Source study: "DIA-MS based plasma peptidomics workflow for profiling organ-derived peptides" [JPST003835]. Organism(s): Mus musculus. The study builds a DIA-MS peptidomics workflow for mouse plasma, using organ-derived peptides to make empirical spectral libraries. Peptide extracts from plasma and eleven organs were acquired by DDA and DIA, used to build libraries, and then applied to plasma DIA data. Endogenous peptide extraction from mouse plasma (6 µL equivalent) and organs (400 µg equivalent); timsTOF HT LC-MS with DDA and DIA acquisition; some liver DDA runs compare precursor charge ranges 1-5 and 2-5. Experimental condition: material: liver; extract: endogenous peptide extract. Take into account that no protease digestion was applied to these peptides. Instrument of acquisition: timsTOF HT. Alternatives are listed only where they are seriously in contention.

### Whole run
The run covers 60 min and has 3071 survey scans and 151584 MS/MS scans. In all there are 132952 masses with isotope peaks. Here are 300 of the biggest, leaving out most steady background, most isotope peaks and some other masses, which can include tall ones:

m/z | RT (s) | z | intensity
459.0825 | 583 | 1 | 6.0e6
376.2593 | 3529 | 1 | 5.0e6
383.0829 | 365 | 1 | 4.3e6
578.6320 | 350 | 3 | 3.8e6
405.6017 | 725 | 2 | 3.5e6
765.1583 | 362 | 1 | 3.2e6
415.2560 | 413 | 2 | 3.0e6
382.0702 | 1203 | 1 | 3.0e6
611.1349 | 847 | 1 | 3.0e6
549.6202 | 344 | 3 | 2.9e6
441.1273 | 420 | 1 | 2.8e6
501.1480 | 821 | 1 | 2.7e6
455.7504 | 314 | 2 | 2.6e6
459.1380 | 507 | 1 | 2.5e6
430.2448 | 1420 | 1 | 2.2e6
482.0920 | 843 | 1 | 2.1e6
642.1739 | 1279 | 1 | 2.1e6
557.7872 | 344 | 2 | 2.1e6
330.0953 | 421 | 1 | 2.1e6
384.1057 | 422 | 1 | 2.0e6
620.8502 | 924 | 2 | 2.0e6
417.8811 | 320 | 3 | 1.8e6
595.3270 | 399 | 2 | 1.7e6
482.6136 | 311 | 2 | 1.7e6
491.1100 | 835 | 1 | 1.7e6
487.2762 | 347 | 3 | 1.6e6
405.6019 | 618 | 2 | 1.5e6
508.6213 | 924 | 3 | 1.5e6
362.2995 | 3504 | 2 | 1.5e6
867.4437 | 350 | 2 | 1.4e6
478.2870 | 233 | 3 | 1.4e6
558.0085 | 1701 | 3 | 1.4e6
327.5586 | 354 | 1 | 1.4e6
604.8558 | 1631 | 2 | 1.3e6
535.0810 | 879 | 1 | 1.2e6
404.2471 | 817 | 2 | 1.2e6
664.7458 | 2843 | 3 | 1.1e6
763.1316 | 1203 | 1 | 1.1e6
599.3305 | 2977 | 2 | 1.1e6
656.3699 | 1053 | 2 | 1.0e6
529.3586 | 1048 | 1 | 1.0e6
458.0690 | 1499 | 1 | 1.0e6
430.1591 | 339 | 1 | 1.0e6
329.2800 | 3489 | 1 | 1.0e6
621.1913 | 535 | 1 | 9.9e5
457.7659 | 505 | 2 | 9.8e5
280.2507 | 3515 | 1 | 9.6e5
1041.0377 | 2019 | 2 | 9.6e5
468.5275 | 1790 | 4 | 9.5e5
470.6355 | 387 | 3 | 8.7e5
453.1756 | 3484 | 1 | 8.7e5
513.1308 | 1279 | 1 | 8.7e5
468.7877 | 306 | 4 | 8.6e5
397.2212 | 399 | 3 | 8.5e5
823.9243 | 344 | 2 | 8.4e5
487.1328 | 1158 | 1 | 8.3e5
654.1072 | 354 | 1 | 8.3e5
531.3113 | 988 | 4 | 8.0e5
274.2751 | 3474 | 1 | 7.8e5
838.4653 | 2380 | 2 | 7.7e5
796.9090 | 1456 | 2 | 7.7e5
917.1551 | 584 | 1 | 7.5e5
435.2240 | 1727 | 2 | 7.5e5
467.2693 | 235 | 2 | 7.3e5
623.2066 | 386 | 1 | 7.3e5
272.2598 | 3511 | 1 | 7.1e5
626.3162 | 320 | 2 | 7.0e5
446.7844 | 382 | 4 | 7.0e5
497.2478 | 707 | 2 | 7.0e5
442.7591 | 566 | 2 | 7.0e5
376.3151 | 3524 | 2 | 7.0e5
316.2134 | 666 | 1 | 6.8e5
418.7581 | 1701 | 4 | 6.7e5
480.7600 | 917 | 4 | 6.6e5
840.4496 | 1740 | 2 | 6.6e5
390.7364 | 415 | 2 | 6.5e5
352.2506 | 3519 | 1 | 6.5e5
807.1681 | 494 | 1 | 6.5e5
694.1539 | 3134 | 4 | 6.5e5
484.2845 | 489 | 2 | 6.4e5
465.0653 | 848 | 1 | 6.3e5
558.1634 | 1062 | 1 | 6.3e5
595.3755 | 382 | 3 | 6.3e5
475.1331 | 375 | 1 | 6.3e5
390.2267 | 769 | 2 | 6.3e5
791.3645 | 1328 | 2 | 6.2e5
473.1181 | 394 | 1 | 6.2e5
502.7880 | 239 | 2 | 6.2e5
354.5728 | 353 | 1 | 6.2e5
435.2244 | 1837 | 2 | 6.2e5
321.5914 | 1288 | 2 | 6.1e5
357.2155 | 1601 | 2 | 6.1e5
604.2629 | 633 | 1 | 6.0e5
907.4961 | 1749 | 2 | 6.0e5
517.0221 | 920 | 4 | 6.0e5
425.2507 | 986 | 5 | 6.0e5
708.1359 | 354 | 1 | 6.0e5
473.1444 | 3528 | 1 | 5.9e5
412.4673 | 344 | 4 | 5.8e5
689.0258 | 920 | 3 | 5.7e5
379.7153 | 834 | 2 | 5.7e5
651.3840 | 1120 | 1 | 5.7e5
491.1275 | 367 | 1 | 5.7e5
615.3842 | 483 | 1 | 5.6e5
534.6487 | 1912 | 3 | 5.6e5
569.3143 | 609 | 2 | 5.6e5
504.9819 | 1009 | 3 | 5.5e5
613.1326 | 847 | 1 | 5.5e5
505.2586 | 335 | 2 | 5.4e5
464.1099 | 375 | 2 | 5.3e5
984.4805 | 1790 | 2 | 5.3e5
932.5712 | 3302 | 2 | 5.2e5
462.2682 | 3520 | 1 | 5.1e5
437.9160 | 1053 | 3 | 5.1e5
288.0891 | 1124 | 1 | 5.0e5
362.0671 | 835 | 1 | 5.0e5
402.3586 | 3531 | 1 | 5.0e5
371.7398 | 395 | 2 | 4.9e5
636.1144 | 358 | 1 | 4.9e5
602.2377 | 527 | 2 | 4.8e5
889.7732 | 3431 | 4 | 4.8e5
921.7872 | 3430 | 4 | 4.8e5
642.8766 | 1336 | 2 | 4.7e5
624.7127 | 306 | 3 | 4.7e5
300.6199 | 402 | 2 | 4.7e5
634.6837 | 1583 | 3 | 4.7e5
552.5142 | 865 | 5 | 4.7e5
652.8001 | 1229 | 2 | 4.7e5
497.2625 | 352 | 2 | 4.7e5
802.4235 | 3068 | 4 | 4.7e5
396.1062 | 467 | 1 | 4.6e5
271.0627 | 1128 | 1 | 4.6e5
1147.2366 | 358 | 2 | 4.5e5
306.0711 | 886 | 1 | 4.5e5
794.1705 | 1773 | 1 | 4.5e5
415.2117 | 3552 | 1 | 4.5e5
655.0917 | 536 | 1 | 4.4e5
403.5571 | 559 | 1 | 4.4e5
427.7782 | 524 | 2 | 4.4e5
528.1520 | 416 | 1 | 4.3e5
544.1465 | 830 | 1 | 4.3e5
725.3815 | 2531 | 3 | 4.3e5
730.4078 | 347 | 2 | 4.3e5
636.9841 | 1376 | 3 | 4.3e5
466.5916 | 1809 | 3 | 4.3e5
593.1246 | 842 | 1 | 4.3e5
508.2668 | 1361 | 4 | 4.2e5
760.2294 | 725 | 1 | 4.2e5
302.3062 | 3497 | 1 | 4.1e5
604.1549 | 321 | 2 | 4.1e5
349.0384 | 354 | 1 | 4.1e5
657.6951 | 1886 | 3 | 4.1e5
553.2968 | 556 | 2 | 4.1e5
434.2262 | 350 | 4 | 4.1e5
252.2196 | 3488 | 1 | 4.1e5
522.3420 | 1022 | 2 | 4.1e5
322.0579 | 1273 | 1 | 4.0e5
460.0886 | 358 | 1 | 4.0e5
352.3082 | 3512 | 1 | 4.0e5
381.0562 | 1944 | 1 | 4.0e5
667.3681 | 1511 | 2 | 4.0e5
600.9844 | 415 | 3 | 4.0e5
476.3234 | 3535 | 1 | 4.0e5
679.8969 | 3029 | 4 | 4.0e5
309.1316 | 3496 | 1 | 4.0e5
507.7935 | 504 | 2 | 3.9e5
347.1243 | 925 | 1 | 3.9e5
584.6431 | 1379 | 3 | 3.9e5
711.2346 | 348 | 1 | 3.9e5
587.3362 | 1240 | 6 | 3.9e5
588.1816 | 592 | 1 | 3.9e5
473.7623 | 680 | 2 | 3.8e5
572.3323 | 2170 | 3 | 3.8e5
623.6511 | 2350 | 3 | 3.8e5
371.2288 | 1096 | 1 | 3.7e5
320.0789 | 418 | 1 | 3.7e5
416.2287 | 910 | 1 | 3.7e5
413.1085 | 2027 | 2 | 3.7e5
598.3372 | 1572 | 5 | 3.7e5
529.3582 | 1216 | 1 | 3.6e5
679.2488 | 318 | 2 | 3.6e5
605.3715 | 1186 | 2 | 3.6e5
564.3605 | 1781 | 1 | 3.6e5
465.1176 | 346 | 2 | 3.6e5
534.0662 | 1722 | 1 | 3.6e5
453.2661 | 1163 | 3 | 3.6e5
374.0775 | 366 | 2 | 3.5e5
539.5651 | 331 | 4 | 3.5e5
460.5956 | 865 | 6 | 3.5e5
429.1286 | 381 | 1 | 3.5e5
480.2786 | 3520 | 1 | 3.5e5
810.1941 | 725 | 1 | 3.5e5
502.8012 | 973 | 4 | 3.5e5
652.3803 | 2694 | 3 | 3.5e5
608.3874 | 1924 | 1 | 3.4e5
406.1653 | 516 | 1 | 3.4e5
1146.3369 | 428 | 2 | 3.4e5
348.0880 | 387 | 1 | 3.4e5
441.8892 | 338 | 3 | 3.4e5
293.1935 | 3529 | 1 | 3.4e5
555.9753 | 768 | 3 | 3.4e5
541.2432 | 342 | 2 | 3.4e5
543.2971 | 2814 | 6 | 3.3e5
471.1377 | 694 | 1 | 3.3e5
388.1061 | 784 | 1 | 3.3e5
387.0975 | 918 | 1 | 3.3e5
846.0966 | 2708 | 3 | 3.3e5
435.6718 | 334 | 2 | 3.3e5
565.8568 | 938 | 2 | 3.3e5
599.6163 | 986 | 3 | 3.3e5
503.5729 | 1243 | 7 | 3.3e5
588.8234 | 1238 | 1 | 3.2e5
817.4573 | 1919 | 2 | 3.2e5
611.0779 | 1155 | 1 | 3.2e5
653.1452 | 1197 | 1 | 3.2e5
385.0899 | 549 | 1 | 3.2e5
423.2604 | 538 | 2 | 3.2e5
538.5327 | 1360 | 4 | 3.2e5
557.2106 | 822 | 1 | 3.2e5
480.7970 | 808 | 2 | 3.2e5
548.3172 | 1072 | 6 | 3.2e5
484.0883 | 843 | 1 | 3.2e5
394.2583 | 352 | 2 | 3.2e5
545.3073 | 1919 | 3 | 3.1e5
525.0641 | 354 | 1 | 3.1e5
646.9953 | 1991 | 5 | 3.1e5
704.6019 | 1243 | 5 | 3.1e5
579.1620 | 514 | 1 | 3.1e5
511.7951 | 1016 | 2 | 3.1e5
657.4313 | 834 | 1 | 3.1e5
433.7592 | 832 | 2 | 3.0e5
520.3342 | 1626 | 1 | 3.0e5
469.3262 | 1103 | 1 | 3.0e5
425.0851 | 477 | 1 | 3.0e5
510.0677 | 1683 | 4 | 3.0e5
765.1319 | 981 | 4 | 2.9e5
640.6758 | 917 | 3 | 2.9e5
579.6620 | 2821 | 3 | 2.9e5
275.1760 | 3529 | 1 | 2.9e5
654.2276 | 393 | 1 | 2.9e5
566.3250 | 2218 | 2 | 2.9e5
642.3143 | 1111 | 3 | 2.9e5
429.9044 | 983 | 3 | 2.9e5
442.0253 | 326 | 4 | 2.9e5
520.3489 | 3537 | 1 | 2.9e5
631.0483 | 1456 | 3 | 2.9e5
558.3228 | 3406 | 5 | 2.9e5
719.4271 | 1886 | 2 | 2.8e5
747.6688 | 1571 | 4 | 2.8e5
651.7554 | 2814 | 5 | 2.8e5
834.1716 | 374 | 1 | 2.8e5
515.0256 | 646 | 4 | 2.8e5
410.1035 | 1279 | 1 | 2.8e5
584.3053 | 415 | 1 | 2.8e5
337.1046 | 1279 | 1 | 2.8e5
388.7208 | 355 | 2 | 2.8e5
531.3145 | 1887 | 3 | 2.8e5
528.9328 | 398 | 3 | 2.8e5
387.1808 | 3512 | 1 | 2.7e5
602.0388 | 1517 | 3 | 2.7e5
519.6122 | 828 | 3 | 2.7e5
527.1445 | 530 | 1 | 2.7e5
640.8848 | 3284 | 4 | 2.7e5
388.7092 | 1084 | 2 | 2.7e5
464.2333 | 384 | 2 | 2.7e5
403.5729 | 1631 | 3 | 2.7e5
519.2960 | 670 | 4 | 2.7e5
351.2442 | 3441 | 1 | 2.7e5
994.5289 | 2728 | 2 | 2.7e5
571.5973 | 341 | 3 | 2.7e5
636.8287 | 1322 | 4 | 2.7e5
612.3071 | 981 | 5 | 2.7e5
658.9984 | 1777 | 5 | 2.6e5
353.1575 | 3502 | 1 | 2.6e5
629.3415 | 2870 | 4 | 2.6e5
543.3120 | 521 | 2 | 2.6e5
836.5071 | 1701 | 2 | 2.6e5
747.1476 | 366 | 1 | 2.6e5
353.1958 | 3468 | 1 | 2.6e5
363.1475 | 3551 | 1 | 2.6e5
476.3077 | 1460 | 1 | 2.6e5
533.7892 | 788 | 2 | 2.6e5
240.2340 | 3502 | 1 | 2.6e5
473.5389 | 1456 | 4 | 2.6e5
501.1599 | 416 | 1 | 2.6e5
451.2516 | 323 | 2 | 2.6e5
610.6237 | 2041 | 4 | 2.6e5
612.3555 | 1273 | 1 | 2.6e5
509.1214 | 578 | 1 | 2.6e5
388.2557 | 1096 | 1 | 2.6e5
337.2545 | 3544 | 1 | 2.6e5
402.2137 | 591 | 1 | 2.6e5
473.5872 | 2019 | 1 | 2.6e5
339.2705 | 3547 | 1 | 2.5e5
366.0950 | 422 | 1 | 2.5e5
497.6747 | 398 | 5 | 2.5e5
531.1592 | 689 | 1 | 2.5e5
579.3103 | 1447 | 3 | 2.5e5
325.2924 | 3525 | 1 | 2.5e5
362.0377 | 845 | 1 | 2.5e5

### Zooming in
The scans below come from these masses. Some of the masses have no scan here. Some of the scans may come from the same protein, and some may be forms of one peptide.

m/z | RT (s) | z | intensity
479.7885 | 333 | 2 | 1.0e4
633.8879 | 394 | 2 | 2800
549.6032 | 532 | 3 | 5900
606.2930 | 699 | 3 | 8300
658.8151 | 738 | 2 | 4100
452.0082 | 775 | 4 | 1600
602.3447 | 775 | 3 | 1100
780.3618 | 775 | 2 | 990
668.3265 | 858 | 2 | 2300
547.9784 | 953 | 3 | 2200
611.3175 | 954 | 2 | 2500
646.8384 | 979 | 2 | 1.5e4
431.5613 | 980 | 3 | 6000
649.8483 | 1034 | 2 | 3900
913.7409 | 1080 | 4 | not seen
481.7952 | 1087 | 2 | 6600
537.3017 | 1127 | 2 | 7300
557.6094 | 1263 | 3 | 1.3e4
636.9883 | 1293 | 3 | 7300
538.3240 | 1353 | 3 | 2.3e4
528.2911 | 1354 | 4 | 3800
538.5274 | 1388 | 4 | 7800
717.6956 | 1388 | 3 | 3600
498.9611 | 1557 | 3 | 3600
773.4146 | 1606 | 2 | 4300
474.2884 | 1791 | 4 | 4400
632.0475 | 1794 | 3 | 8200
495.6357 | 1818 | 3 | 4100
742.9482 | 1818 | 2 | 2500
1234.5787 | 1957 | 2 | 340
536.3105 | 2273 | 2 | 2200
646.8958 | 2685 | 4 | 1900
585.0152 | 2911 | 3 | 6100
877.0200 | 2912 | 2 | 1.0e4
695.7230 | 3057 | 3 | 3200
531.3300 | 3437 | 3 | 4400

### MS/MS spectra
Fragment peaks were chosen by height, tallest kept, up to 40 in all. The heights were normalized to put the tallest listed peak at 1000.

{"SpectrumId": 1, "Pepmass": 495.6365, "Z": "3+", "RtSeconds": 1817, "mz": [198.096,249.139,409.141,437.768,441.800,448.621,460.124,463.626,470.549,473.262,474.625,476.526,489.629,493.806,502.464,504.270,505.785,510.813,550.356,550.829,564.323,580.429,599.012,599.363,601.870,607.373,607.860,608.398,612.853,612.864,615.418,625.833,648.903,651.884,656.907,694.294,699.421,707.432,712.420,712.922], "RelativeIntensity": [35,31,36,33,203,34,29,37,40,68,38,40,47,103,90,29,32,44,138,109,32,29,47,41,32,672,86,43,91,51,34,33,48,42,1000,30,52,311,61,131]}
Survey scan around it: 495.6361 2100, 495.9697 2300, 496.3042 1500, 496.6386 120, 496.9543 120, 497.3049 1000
Candidate sequences:
* ATVNLSQRTRLLL, confident, 99%
Protein: Zinc finger FYVE domain-containing protein 1 (Zfyve1, Q810J8)
Marked peaks:
489.629: precursor-H2O 3+
493.806: y8 2+
550.356: y9 2+
564.323: b10 2+
607.373: y10 2+
615.418: y5
656.907: y11 2+
707.432: y12 2+

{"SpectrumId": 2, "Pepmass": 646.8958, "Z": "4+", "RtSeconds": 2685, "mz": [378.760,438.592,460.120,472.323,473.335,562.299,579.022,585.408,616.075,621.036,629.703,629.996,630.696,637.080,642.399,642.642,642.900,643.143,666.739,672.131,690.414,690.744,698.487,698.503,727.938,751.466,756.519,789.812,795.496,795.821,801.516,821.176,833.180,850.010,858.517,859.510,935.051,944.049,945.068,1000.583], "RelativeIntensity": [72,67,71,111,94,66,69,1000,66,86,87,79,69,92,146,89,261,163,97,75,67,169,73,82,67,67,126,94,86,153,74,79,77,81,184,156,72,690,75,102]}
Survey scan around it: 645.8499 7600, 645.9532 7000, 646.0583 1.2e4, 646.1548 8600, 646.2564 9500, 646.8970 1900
Candidate sequences:
* SLALLPTKRHLLLGSDNGIIRLLA, fairly confident, 90%
Protein: WD repeat-containing protein 81 (Wdr81, Q5ND34)
Marked peaks:
472.323: y4
585.408: y5
629.703: b18 3+
642.399: precursor-H2O 4+
642.642: precursor-NH3 4+
698.487: y6
795.496: y22 3+
833.180: y23 3+
850.010: b16-NH3 2+
858.517: b16 2+
935.051: b18-H2O 2+
944.049: b18 2+
945.068: y17 2+
1000.583: b19 2+

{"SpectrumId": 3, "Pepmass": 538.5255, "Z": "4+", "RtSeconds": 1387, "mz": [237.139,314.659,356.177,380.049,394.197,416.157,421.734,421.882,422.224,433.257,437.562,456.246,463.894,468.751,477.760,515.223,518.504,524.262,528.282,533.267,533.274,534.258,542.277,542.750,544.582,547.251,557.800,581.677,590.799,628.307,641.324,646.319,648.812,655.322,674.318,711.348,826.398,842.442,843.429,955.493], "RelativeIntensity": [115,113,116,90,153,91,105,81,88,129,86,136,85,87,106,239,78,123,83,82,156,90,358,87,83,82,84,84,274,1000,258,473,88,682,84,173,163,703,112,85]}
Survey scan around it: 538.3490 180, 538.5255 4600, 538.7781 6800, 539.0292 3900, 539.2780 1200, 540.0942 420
Candidate sequences:
* LERGGDPTKEPEPVVHYDI, fairly confident, 90%
Protein: NADH dehydrogenase [ubiquinone] 1 beta subcomplex subunit 8, mitochondrial (Ndufb8, Q9D6J5)
Marked peaks:
314.659: b6 2+
394.197: b11 3+
416.157: internal-HYD
433.257: internal-PVVH
456.246: internal-PTKE
468.751: b9-H2O 2+
477.760: b9 2+
515.223: internal-VHYD
533.267: b10-H2O 2+
534.258: precursor-NH3 4+
542.277: b10 2+
547.251: y4
590.799: b11 2+
628.307: b6
646.319: y5
655.322: b12 2+
711.348: internal-PVVHYD
826.398: b8
842.442: y7

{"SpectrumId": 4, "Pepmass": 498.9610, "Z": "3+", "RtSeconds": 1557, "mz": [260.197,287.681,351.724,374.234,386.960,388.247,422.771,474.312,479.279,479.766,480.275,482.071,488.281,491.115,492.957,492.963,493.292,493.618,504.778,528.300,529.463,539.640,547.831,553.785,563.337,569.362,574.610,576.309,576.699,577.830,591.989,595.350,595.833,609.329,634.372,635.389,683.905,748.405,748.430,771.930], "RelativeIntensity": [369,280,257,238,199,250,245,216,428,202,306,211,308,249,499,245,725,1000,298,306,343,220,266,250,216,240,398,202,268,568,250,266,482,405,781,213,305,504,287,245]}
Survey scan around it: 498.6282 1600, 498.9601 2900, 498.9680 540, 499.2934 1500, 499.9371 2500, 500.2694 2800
Candidate sequences:
* QVIHRLPMPYLK, confident, 99%
Protein: Selenium-binding protein 2 (Selenbp2, Q63836) (or a close relative)
Marked peaks:
260.197: y2
374.234: b6 2+
479.279: b8-H2O 2+
479.766: b8-NH3 2+
488.281: b8 2+
492.957: precursor-H2O 3+
493.292: precursor-H2O 3+ M+1
528.300: b9-NH3 2+
577.830: y9 2+
609.329: b10-H2O 2+
634.372: b5
683.905: y11 2+
748.405: y6

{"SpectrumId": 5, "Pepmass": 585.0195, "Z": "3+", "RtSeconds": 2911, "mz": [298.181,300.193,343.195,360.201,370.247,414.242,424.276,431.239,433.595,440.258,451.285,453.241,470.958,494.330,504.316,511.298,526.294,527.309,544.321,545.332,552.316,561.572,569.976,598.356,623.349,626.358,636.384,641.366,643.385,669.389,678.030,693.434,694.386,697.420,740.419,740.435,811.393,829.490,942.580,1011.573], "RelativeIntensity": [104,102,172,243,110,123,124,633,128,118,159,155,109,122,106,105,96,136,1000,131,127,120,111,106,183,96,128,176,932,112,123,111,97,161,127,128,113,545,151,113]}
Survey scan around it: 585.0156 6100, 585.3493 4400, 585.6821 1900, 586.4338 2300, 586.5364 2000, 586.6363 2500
Candidate sequences:
* ATAVALGGVALSVVIAARN, confident, 99%
Protein: Peptidyl-prolyl cis-trans isomerase FKBP8 (Fkbp8, O35465)
Marked peaks:
300.193: internal-LSV
343.195: b4
360.201: y3
414.242: b5
431.239: y4
527.309: b6
544.321: y5
623.349: b8-H2O
626.358: y6-NH3
641.366: b8
643.385: y6
697.420: y15-NH3 2+
740.435: b9
829.490: y8
942.580: y9
1011.573: b12

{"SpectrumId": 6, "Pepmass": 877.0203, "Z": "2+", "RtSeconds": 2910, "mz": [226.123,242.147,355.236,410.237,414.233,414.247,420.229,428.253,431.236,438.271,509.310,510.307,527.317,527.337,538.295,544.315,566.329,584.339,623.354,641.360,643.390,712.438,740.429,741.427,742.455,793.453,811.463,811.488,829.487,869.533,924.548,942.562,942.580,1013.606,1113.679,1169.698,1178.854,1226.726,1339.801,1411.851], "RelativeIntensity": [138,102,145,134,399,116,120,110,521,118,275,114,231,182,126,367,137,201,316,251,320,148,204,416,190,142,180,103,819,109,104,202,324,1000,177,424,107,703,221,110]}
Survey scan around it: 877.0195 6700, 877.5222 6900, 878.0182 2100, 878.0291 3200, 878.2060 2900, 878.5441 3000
The same neutral mass as scan 5, at another charge and at about the same time. The peaks in common include that scan's b5, b6, b8, b9, y4, y5, y6 and y8.
Candidate sequences:
* ATAVALGGVALSVVIAARN, confident, 99%
Protein: Peptidyl-prolyl cis-trans isomerase FKBP8 (Fkbp8, O35465)
Marked peaks:
242.147: internal-AVA
355.236: internal-AVAL
414.233: b5
431.236: y4
509.310: b6-H2O
527.317: b6
544.315: y5
566.329: b7-H2O
584.339: b7
623.354: b8-H2O
641.360: b8
643.390: y6
712.438: a9
740.429: b9
742.455: y7
793.453: b10-H2O
811.463: b10
829.487: y8
924.548: b11
1013.606: y10
1169.698: y12
1226.726: y13
1339.801: y14

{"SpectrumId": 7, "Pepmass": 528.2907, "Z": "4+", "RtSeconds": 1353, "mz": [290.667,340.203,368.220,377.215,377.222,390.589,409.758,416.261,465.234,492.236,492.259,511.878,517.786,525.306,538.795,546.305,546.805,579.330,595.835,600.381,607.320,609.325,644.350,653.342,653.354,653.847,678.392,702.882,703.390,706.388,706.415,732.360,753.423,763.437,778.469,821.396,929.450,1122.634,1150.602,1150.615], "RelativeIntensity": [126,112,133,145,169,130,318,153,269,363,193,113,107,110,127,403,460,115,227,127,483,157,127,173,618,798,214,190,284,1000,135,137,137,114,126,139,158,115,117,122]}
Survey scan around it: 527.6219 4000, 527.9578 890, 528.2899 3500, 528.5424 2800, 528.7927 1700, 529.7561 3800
Candidate sequences:
* SSRIYVVDVGSEPRAPKLH, fairly confident, 90%
Protein: Selenium-binding protein 2 (Selenbp2, Q63836) (or a close relative)
Marked peaks:
409.758: y7 2+
517.786: y9 2+
538.795: b10 2+
546.305: y10 2+
546.805: y10 2+ M+1
595.835: y11 2+
607.320: b5
644.350: y12-H2O 2+
653.354: y12 2+
678.392: a6
702.882: y13 2+
703.390: y13 2+ M+1
706.388: b6

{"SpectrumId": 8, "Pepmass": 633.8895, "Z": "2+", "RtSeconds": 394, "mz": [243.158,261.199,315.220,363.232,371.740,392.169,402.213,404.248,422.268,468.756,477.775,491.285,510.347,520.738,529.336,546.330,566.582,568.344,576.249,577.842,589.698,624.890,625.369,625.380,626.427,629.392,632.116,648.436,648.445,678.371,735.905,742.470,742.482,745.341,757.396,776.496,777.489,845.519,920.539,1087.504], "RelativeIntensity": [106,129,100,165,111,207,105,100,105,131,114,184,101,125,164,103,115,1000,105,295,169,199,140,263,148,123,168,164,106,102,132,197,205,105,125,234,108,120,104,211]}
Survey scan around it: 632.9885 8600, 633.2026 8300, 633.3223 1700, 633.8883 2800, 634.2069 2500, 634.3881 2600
Candidate sequences:
* RKHLLQSGSKL, confident, 99%
Protein: Acyl-coenzyme A amino acid N-acyltransferase 1 (Acnat1, A2AKK5) (or a close relative)
Marked peaks:
404.248: y4
422.268: b3
491.285: y5
568.344: b10 2+
624.890: precursor-H2O 2+
625.369: precursor-NH3 2+
648.436: b5
776.496: b6
845.519: y8
920.539: b8

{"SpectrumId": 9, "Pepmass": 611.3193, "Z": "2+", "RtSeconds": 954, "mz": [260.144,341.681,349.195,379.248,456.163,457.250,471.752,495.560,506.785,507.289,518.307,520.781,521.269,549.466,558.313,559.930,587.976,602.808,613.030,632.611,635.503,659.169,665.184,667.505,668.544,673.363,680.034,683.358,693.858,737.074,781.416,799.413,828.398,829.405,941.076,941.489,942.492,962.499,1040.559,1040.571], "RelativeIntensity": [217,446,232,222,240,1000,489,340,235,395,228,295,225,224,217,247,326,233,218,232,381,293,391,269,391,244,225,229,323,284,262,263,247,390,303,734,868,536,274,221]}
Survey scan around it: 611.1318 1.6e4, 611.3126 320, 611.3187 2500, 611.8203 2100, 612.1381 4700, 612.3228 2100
Candidate sequences:
* MKGPREEIVY, fairly confident, 90%
Protein: Selenium-binding protein 2 (Selenbp2, Q63836) (or a close relative)
Marked peaks:
260.144: b2
520.781: b9 2+
602.808: precursor-NH3 2+
828.398: b7
941.489: b8
942.492: b8 M+1
962.499: y8
1040.559: b9

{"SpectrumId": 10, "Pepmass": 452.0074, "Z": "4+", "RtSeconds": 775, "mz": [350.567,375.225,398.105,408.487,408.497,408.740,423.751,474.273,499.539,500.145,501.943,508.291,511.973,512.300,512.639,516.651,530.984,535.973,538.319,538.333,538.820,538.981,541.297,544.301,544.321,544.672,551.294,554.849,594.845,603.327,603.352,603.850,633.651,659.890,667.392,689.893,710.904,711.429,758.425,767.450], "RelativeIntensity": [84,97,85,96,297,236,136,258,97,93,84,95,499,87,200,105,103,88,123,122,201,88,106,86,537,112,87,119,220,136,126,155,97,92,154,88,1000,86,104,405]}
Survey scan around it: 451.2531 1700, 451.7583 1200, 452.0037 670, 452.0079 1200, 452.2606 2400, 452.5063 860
Candidate sequences:
* SSPLSKELRQKYNVR, confident, 99%
Protein: Large ribosomal subunit protein uL24 (Rpl26, P61255)
Marked peaks:
474.273: y11 3+
511.973: y12 3+
538.820: y8 2+
544.301: b14 3+
544.321: y13 3+
551.294: y4
603.352: y9 2+
603.850: y9 2+ M+1
667.392: y10 2+
710.904: y11 2+
767.450: y12 2+

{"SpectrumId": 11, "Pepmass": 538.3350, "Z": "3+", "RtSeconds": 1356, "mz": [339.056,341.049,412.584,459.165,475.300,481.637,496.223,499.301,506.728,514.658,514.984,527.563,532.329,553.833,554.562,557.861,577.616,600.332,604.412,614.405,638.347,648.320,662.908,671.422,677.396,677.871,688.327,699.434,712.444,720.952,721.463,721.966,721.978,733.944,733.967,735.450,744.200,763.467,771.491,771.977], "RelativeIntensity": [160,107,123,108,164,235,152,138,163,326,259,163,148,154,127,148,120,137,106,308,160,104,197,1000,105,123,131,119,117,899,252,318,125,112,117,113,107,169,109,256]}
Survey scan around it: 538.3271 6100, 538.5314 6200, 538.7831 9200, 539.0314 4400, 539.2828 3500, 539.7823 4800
Compared with scan 1, this peptide measures about 128.10 Da heavier. Shifted by that mass, divided by the ion's charge: that scan's y8 2+ to 557.861 (y9 2+ here), y9 2+ to 614.405 (y10 2+ here), y10 2+ to 671.422 (y11 2+ here), y11 2+ to 720.952 (y12 2+ here), y12 2+ to 771.491 (y13 2+ here).
Candidate sequences:
* ATVNLSQRTRLLLK, confident, 99%
Protein: Zinc finger FYVE domain-containing protein 1 (Zfyve1, Q810J8)
Marked peaks:
514.658: y13 3+
532.329: precursor-H2O 3+
557.861: y9 2+
614.405: y10 2+
662.908: y11-NH3 2+
671.422: y11 2+
677.396: b12 2+
712.444: y12-NH3 2+
720.952: y12 2+
733.944: b13 2+
771.491: y13 2+

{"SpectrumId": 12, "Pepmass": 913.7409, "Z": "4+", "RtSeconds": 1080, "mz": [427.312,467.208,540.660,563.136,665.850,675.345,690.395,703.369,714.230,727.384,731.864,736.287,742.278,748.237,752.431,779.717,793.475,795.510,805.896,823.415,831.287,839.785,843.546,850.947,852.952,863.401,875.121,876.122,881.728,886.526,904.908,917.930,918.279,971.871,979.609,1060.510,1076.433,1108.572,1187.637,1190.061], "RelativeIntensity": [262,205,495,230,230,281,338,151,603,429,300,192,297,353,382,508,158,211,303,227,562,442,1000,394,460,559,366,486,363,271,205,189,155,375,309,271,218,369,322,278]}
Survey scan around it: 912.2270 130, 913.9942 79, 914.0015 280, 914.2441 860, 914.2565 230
Candidate sequences: no peptide assigned

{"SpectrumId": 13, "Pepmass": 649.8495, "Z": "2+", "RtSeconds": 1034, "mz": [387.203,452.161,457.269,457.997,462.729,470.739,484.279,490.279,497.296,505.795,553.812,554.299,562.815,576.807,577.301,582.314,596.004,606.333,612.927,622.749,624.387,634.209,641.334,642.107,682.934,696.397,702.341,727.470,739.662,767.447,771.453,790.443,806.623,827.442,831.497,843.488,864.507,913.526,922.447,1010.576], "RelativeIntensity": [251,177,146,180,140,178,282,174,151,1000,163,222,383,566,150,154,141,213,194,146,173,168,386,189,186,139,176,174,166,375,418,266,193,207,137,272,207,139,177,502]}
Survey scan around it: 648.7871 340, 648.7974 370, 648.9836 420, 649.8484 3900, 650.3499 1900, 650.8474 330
Candidate sequences:
* SSNPAAFKHLVQ, confident, 99%
Protein: Urocanate hydratase (Uroc1, Q8VC12)
Marked peaks:
387.203: internal-PAAF
457.269: y8 2+
470.739: b9 2+
505.795: y9 2+
554.299: y10-NH3 2+
562.815: y10 2+
576.807: b11 2+
606.333: y11 2+
624.387: y5
641.334: precursor-NH3 2+
771.453: y6
913.526: y8
922.447: b9-H2O
1010.576: y9

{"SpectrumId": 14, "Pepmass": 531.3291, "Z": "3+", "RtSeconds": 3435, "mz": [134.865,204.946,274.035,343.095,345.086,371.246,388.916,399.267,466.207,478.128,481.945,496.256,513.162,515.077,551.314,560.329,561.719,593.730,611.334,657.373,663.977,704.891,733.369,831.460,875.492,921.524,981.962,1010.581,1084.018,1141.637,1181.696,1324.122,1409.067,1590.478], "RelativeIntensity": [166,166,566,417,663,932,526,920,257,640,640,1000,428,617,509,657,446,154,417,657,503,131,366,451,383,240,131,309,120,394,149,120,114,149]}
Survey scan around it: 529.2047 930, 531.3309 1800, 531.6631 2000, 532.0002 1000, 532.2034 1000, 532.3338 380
Candidate sequences: no reliable match

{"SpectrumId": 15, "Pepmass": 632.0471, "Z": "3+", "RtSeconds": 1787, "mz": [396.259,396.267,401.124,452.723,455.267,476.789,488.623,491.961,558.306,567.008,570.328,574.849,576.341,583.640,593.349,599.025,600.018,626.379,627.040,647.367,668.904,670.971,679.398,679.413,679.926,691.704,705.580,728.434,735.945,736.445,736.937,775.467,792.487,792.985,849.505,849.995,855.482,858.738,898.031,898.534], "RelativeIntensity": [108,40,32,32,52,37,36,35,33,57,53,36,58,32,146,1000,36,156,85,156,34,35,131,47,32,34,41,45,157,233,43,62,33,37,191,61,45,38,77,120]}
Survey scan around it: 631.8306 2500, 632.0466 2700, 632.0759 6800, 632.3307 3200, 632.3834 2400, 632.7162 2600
Candidate sequences:
* VPNILARAGNLKAITAGSK, fairly confident, 90%
Protein: Endonuclease G, mitochondrial (Endog, O08600)
Marked peaks:
576.341: y6
599.025: y18 3+
626.379: precursor-NH3 3+
647.367: y7
679.398: y14 2+
735.945: y15 2+
736.445: y15 2+ M+1
775.467: y8
792.487: y16 2+
792.985: y16 2+ M+1
849.505: y17 2+
898.031: y18 2+
898.534: y18 2+ M+1

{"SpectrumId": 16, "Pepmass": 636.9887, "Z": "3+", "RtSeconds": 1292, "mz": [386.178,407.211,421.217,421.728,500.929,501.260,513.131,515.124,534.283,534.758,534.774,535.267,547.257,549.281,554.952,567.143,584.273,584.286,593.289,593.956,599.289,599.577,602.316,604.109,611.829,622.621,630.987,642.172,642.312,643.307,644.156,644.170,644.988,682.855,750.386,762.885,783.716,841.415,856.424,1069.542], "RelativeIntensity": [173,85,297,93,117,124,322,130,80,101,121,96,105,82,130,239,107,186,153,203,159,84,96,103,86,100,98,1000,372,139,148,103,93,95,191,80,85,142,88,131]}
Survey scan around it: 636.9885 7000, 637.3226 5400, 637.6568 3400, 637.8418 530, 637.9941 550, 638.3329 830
Compared with scan 3, the neutral mass is about 242.13 Da lighter. Recurring here: scan 3's y4. Shifted by that mass, divided by the ion's charge: that scan's b6 to 386.178 (b4 here), b8 to 584.273 (b6 here), b10 2+ to 421.217 (b8 2+ here).
Candidate sequences:
* RGGDPTKEPEPVVHYDI, fairly confident, 90%
Protein: NADH dehydrogenase [ubiquinone] 1 beta subcomplex subunit 8, mitochondrial (Ndufb8, Q9D6J5)
Marked peaks:
386.178: b4
421.217: b8 2+
421.728: y7 2+
534.774: y9 2+
547.257: y4
584.273: b6
599.289: y10 2+
630.987: precursor-H2O 3+
750.386: b14 2+
841.415: b8

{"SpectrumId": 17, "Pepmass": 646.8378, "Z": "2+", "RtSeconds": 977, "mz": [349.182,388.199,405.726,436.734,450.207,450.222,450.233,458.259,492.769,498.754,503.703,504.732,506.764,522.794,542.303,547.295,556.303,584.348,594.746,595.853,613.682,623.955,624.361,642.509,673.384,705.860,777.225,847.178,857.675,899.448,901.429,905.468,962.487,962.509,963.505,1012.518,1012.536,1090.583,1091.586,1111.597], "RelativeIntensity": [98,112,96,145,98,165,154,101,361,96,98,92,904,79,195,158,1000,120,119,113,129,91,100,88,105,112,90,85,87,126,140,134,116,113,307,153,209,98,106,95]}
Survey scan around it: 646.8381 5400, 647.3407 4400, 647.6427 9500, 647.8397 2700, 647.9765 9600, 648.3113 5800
Compared with scan 9, the neutral mass is about 71.04 Da heavier. Recurring here: that scan's y8. Shifted by that mass, divided by the ion's charge: that scan's b7 to 899.448 (b8 here), b8 to 1012.518 (b9 here), b9 to 1111.597 (b10 here), b9 2+ to 556.303 (b10 2+ here).
Candidate sequences:
* AMKGPREEIVY, confident, 99%
Protein: Selenium-binding protein 2 (Selenbp2, Q63836) (or a close relative)
Marked peaks:
388.199: b4
450.222: b8 2+
506.764: b9 2+
547.295: b10-H2O 2+
556.303: b10 2+
899.448: b8
905.468: y7
962.487: y8
1012.518: b9
1090.583: y9
1091.586: y9 M+1
1111.597: b10

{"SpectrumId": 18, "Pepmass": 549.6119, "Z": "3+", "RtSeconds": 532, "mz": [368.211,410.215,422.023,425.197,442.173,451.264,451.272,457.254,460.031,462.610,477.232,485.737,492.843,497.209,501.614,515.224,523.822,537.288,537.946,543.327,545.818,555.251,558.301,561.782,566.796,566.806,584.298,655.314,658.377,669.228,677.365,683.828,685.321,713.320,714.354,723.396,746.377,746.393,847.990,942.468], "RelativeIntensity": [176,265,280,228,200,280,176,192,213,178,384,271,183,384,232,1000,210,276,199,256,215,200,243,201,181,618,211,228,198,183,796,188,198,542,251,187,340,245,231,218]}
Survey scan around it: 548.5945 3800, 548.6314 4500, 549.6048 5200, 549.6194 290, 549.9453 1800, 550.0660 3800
Candidate sequences:
* ERGGDPTKEPEPVVH, fairly confident, 90%
Protein: NADH dehydrogenase [ubiquinone] 1 beta subcomplex subunit 8, mitochondrial (Ndufb8, Q9D6J5)
Marked peaks:
451.264: y4
485.737: b9 2+
497.209: b5-H2O
515.224: b5
558.301: y10-NH3 2+
566.806: y10 2+
677.365: y6
713.320: b7
746.377: b14 2+

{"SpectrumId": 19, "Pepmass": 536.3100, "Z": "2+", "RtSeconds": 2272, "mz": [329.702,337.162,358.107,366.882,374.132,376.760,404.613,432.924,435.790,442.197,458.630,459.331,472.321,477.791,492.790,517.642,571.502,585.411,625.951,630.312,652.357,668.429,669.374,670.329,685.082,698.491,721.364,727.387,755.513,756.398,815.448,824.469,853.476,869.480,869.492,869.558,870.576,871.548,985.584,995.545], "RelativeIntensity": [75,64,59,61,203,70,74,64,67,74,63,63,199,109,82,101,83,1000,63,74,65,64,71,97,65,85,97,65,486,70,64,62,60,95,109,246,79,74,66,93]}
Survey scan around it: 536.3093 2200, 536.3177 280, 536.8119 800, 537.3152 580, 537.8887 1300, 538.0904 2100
Relative to scan 2, the neutral mass is about 1512.95 Da lighter. Recurring here: that scan's y4, y5 and y6.
Candidate sequences:
* SDNGIIRLLA, confident, 99%
Protein: WD repeat-containing protein 81 (Wdr81, Q5ND34)
Marked peaks:
374.132: b4
472.321: y4
492.790: y9 2+
585.411: y5
698.491: y6
755.513: y7
756.398: b7
869.480: b8
869.558: y8

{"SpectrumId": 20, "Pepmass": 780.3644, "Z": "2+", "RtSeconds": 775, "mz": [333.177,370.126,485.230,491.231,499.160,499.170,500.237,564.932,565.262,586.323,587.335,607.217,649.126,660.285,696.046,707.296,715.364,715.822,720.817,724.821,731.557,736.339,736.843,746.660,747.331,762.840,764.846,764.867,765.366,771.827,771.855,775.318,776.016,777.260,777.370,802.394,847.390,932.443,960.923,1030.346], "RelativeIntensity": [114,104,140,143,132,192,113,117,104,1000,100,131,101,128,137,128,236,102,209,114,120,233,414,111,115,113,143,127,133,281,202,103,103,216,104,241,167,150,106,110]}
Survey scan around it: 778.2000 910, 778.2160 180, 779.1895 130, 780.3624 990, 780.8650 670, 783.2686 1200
Candidate sequences:
* QEEELESEPGVAKD, fairly confident, 90%
Protein: Mitochondrial transcription rescue factor 1 (Mtres1, Q9CQF4)
Marked peaks:
333.177: y3
370.126: b3-NH3
499.170: b4-NH3
586.323: y6
715.364: y7
771.855: precursor-NH3 2+
802.394: y8

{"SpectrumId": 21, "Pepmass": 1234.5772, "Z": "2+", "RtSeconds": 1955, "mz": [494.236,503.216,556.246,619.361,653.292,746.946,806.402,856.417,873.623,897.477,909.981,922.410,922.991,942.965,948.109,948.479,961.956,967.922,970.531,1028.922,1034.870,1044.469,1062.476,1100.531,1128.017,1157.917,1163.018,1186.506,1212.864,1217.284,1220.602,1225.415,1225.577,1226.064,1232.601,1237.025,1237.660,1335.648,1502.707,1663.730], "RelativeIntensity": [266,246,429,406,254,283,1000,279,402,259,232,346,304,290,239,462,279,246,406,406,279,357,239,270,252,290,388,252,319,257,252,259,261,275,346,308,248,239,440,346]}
Candidate sequences:
* NTGTEAPDYLATVDVDPKSPQYS, tentative, 60%
Protein: Selenium-binding protein 2 (Selenbp2, Q63836) (or a close relative), if the peptide is right
Marked peaks:
503.216: b5
556.246: b6-H2O
653.292: b7-H2O
806.402: y7
1044.469: b10-H2O
1062.476: b10
1100.531: b21 2+
1225.577: precursor-H2O 2+
1226.064: precursor-NH3 2+
1335.648: y12

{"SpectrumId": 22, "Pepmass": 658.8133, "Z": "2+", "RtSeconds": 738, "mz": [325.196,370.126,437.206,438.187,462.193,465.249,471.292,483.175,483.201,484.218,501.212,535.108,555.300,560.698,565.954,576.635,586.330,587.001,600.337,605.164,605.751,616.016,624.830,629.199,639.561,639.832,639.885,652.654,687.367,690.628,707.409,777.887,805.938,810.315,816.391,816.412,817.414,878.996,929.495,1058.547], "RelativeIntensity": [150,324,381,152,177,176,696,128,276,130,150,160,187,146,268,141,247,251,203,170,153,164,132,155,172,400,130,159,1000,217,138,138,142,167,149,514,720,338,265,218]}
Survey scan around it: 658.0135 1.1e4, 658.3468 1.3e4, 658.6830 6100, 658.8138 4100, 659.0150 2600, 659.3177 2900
Candidate sequences:
* EEELESEPGVAK, confident, 99%
Protein: Mitochondrial transcription rescue factor 1 (Mtres1, Q9CQF4)
Marked peaks:
370.126: b3-H2O
465.249: y9 2+
471.292: y5
483.201: b4-H2O
501.212: b4
600.337: y6
687.367: y7
816.412: y8
929.495: y9
1058.547: y10

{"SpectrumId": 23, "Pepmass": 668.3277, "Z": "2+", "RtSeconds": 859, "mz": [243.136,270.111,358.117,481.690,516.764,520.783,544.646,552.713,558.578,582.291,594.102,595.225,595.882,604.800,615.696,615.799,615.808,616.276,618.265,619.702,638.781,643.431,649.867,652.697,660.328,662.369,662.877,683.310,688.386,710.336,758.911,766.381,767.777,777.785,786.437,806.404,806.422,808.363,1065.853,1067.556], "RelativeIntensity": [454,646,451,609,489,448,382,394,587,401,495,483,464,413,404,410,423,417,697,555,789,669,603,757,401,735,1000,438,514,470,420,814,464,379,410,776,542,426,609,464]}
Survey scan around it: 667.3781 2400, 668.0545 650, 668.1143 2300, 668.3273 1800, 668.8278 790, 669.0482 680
Candidate sequences:
* TVDVDPKSPQYS, fairly confident, 90%
Protein: Selenium-binding protein 2 (Selenbp2, Q63836) (or a close relative)
Marked peaks:
615.808: b11 2+
806.404: y7
1067.556: b10

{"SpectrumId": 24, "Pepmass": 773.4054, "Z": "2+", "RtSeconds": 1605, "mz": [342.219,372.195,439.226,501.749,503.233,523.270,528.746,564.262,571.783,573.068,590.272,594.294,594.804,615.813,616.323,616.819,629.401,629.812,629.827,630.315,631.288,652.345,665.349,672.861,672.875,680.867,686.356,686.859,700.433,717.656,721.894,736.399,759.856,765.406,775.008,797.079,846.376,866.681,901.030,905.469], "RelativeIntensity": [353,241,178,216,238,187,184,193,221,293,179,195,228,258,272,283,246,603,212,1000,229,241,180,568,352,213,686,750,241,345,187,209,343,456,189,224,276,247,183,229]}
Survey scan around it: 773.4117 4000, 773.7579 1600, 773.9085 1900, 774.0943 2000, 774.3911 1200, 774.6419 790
Candidate sequences:
* SGLGGMSGAQAKAAAIVG, fairly confident, 90%
Protein: Urocanate hydratase (Uroc1, Q8VC12)
Marked peaks:
503.233: b6
594.294: b14 2+
616.323: y14 2+
629.401: y7
629.812: b15 2+
686.356: b16 2+
686.859: b16 2+ M+1
700.433: y8
846.376: b10

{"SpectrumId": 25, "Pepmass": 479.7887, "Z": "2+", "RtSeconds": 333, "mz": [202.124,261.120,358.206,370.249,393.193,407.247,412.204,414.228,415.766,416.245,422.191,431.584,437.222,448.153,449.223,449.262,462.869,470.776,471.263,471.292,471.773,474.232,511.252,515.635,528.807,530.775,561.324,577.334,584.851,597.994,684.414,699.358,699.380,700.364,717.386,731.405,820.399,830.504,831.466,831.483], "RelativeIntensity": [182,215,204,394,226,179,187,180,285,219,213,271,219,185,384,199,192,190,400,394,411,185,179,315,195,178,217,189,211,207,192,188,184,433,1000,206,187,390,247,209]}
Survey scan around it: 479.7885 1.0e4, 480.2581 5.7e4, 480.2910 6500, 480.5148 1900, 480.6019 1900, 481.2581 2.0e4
Candidate sequences:
* KIQTKVNQ, fairly confident, 85%
Protein: NADP-dependent malic enzyme (Me1, P06801)
Marked peaks:
261.120: y2
358.206: internal-QTK
370.249: b3
470.776: precursor-H2O 2+
471.263: y4-NH3
471.292: b4
699.380: y6-H2O
700.364: y6-NH3
717.386: y6

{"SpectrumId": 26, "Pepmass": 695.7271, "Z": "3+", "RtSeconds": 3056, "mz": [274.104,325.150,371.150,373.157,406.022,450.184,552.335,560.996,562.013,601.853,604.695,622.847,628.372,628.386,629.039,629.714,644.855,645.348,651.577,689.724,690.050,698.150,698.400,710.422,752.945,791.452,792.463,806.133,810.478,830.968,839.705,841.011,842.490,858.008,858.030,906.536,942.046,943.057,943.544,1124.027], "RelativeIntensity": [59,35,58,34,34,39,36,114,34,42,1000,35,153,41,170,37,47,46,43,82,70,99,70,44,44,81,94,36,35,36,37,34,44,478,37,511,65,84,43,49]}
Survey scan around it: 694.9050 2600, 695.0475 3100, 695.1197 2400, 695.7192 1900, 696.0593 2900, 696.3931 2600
Candidate sequences:
* SDAPPLTLDGIKDRVLYVL, tentative, 60%
Protein: Acyl carrier protein, mitochondrial (Ndufab1, Q9CR21), if the peptide is right
Marked peaks:
274.104: b3
371.150: b4
604.695: y16 3+
628.372: y17 3+
689.724: precursor-H2O 3+
690.050: precursor-NH3 3+
752.945: y13 2+
858.008: y15 2+
906.536: y16 2+
942.046: y17 2+

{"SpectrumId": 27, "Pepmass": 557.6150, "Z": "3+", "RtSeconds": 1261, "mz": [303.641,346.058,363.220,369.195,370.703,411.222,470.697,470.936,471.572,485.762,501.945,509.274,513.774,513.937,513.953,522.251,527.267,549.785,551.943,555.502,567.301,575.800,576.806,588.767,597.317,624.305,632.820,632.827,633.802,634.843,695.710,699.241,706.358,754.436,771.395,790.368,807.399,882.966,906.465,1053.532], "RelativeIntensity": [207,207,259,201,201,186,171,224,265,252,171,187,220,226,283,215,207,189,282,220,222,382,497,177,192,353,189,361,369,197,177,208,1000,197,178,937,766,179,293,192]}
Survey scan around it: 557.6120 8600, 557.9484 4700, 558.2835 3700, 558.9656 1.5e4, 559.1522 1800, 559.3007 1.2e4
Candidate sequences:
* MKFNPFVTSDRSKN, fairly confident, 90%
Protein: Large ribosomal subunit protein uL24 (Rpl26, P61255)
Marked peaks:
513.937: y13 3+
527.267: y9 2+
551.943: precursor-NH3 3+
575.800: y10 2+
624.305: y11-NH3 2+
632.820: y11 2+
706.358: y6
790.368: y7-NH3
807.399: y7
906.465: y8
1053.532: y9

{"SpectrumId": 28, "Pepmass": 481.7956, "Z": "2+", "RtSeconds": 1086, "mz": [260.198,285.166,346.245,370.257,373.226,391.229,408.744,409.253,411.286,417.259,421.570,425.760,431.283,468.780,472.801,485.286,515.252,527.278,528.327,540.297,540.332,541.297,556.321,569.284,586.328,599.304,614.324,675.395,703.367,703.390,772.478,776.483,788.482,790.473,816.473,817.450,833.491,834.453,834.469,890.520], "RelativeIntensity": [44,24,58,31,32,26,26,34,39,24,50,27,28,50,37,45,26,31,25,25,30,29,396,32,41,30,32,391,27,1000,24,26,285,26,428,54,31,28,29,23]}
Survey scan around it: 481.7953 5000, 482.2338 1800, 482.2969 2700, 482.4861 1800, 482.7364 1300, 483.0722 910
Candidate sequences:
* AGRISAFLK, confident, 99%
Protein: NADH dehydrogenase [ubiquinone] 1 alpha subcomplex subunit 3 (Ndufa3, Q9CQ91)
Marked peaks:
260.198: y2
285.166: b3
408.744: b8 2+
409.253: y7-NH3 2+
485.286: b5
528.327: a6
556.321: b6
675.395: a7
703.390: b7
788.482: a8
816.473: b8

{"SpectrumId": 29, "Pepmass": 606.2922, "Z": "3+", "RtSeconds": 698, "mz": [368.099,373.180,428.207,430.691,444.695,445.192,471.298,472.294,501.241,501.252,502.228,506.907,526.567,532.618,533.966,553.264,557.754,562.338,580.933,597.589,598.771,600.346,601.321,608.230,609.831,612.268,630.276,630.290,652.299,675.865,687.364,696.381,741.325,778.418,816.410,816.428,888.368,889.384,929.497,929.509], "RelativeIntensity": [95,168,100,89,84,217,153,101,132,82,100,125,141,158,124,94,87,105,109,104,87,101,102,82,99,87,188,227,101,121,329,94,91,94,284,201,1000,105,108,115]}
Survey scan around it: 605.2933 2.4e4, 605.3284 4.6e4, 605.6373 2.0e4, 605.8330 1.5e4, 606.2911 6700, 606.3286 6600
Compared with scan 22, this peptide measures about 500.24 Da heavier. Shared peaks include scan 22's y5, y6, y7, y8 and y9.
Candidate sequences:
* RSEQEEELESEPGVAK, confident, 99%
Protein: Mitochondrial transcription rescue factor 1 (Mtres1, Q9CQF4)
Marked peaks:
373.180: b3
444.695: b7 2+
471.298: y5
501.241: b4
600.346: y6
612.268: b5-H2O
630.290: b5
687.364: y7
741.325: b6-H2O
816.410: y8
888.368: b7
929.497: y9

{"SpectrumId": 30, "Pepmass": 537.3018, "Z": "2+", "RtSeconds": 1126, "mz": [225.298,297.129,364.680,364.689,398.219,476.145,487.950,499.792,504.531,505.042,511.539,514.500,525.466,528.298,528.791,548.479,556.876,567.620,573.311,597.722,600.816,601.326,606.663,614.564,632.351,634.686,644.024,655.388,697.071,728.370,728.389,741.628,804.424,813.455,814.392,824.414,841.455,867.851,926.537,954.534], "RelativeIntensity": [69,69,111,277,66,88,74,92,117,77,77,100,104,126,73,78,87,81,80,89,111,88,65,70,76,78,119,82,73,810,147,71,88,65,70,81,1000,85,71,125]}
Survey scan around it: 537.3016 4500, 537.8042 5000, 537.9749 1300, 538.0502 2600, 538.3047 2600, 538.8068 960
Candidate sequences:
* FLHRMKLE, tentative, 40%
* VGLPLADFLE, doubtful, 5%
Protein: Pre-mRNA-splicing factor CWC25 homolog (Cwc25, Q9DBF7), if the peptide is right
Marked peaks for the leading candidate:
398.219: b3
528.298: precursor-H2O 2+
528.791: precursor-NH3 2+
813.455: b6
926.537: b7

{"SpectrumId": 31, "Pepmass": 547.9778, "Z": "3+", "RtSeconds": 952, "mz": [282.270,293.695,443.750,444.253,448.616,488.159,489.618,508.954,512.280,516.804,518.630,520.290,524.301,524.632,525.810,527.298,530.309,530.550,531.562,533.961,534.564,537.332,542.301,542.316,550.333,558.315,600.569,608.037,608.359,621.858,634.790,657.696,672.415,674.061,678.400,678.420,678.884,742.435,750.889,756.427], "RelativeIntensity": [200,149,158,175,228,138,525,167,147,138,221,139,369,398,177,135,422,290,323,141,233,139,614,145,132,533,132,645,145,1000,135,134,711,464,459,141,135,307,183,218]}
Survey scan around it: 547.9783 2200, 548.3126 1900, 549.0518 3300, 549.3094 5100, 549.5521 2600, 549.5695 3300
Candidate sequences:
* ASQLKLDHYRAALR, fairly confident, 90%
Protein: Peptidyl-prolyl cis-trans isomerase FKBP8 (Fkbp8, O35465)
Marked peaks:
293.695: y5 2+
443.750: y7 2+
444.253: y7 2+ M+1
524.301: y13 3+
524.632: y13 3+ M+1
542.301: precursor-NH3 3+
621.858: y10 2+
678.400: y11 2+
742.435: y12 2+
756.427: b7

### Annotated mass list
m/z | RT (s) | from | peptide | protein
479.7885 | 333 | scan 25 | KIQTKVNQ | Me1
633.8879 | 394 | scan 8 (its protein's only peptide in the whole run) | RKHLLQSGSKL | Acnat1 (or a close relative) (rests on one peptide)
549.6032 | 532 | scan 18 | ERGGDPTKEPEPVVH | Ndufb8
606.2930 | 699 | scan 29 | RSEQEEELESEPGVAK | Mtres1
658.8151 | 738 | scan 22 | EEELESEPGVAK | Mtres1
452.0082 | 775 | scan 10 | SSPLSKELRQKYNVR | Rpl26
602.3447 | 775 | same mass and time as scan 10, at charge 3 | SSPLSKELRQKYNVR | Rpl26
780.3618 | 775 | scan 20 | QEEELESEPGVAKD | Mtres1
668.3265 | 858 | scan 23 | TVDVDPKSPQYS | Selenbp2 (or a close relative)
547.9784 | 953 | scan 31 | ASQLKLDHYRAALR | Fkbp8
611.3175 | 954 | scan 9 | MKGPREEIVY | Selenbp2 (or a close relative)
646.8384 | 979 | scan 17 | AMKGPREEIVY | Selenbp2 (or a close relative)
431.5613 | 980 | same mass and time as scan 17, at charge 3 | AMKGPREEIVY | Selenbp2 (or a close relative)
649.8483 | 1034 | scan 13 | SSNPAAFKHLVQ | Uroc1
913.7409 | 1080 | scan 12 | unassigned | -
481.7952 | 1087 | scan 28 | AGRISAFLK | Ndufa3
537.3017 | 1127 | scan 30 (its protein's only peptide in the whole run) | FLHRMKLE (only a guess) | Cwc25, if the peptide is right (rests on one peptide)
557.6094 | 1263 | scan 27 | MKFNPFVTSDRSKN | Rpl26
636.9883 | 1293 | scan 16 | RGGDPTKEPEPVVHYDI | Ndufb8
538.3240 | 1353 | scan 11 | ATVNLSQRTRLLLK | Zfyve1
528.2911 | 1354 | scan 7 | SSRIYVVDVGSEPRAPKLH | Selenbp2 (or a close relative)
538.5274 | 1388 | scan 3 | LERGGDPTKEPEPVVHYDI | Ndufb8
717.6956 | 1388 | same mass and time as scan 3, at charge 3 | LERGGDPTKEPEPVVHYDI | Ndufb8
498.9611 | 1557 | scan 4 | QVIHRLPMPYLK | Selenbp2 (or a close relative)
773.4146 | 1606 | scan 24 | SGLGGMSGAQAKAAAIVG | Uroc1
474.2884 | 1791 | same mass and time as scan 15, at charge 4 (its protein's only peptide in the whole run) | VPNILARAGNLKAITAGSK | Endog (rests on one peptide)
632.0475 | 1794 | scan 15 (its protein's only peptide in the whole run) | VPNILARAGNLKAITAGSK | Endog (rests on one peptide)
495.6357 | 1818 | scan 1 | ATVNLSQRTRLLL | Zfyve1
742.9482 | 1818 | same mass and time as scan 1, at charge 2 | ATVNLSQRTRLLL | Zfyve1
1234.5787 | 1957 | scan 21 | NTGTEAPDYLATVDVDPKSPQYS (uncertain) | Selenbp2 (or a close relative), if the peptide is right
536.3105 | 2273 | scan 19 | SDNGIIRLLA | Wdr81
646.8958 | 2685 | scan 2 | SLALLPTKRHLLLGSDNGIIRLLA | Wdr81
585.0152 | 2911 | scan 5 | ATAVALGGVALSVVIAARN | Fkbp8
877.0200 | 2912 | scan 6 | ATAVALGGVALSVVIAARN | Fkbp8
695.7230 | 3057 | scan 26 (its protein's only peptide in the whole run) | SDAPPLTLDGIKDRVLYVL (uncertain) | Ndufab1, if the peptide is right (rests on one peptide)
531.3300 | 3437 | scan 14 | unassigned | -

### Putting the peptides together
- Scans 1 and 11: 2 peptides of Zinc finger FYVE domain-containing protein 1 (Zfyve1, Q810J8). These scans cover residues 242-255 of its 777 residues.
- Scans 2 and 19: 2 peptides of WD repeat-containing protein 81 (Wdr81, Q5ND34). These scans cover residues 1911-1934 of its 1934 residues.
- Scans 3, 16 and 18: 3 peptides of NADH dehydrogenase [ubiquinone] 1 beta subcomplex subunit 8, mitochondrial (Ndufb8, Q9D6J5). These scans cover residues 168-186 of its 186 residues.
- Scans 4, 7, 9, 17 and 23: 5 peptides of Selenium-binding protein 2 (Selenbp2, Q63836). These scans cover residues 18-28, 46-69 and 101-119 of its 472 residues. Each could also come from a close relative. Scan 21 may belong here too.
- Scans 5, 6 and 31: 2 peptides of Peptidyl-prolyl cis-trans isomerase FKBP8 (Fkbp8, O35465). These scans cover residues 270-283 and 384-402 of its 402 residues.
- Scans 10 and 27: 2 peptides of Large ribosomal subunit protein uL24 (Rpl26, P61255). These scans cover residues 1-14 and 31-45 of its 145 residues.
- Scans 13 and 24: 2 peptides of Urocanate hydratase (Uroc1, Q8VC12). These scans cover residues 247-264 and 369-380 of its 676 residues.
- Scans 20, 22 and 29: 3 peptides of Mitochondrial transcription rescue factor 1 (Mtres1, Q9CQF4). These scans cover residues 115-131 of its 240 residues.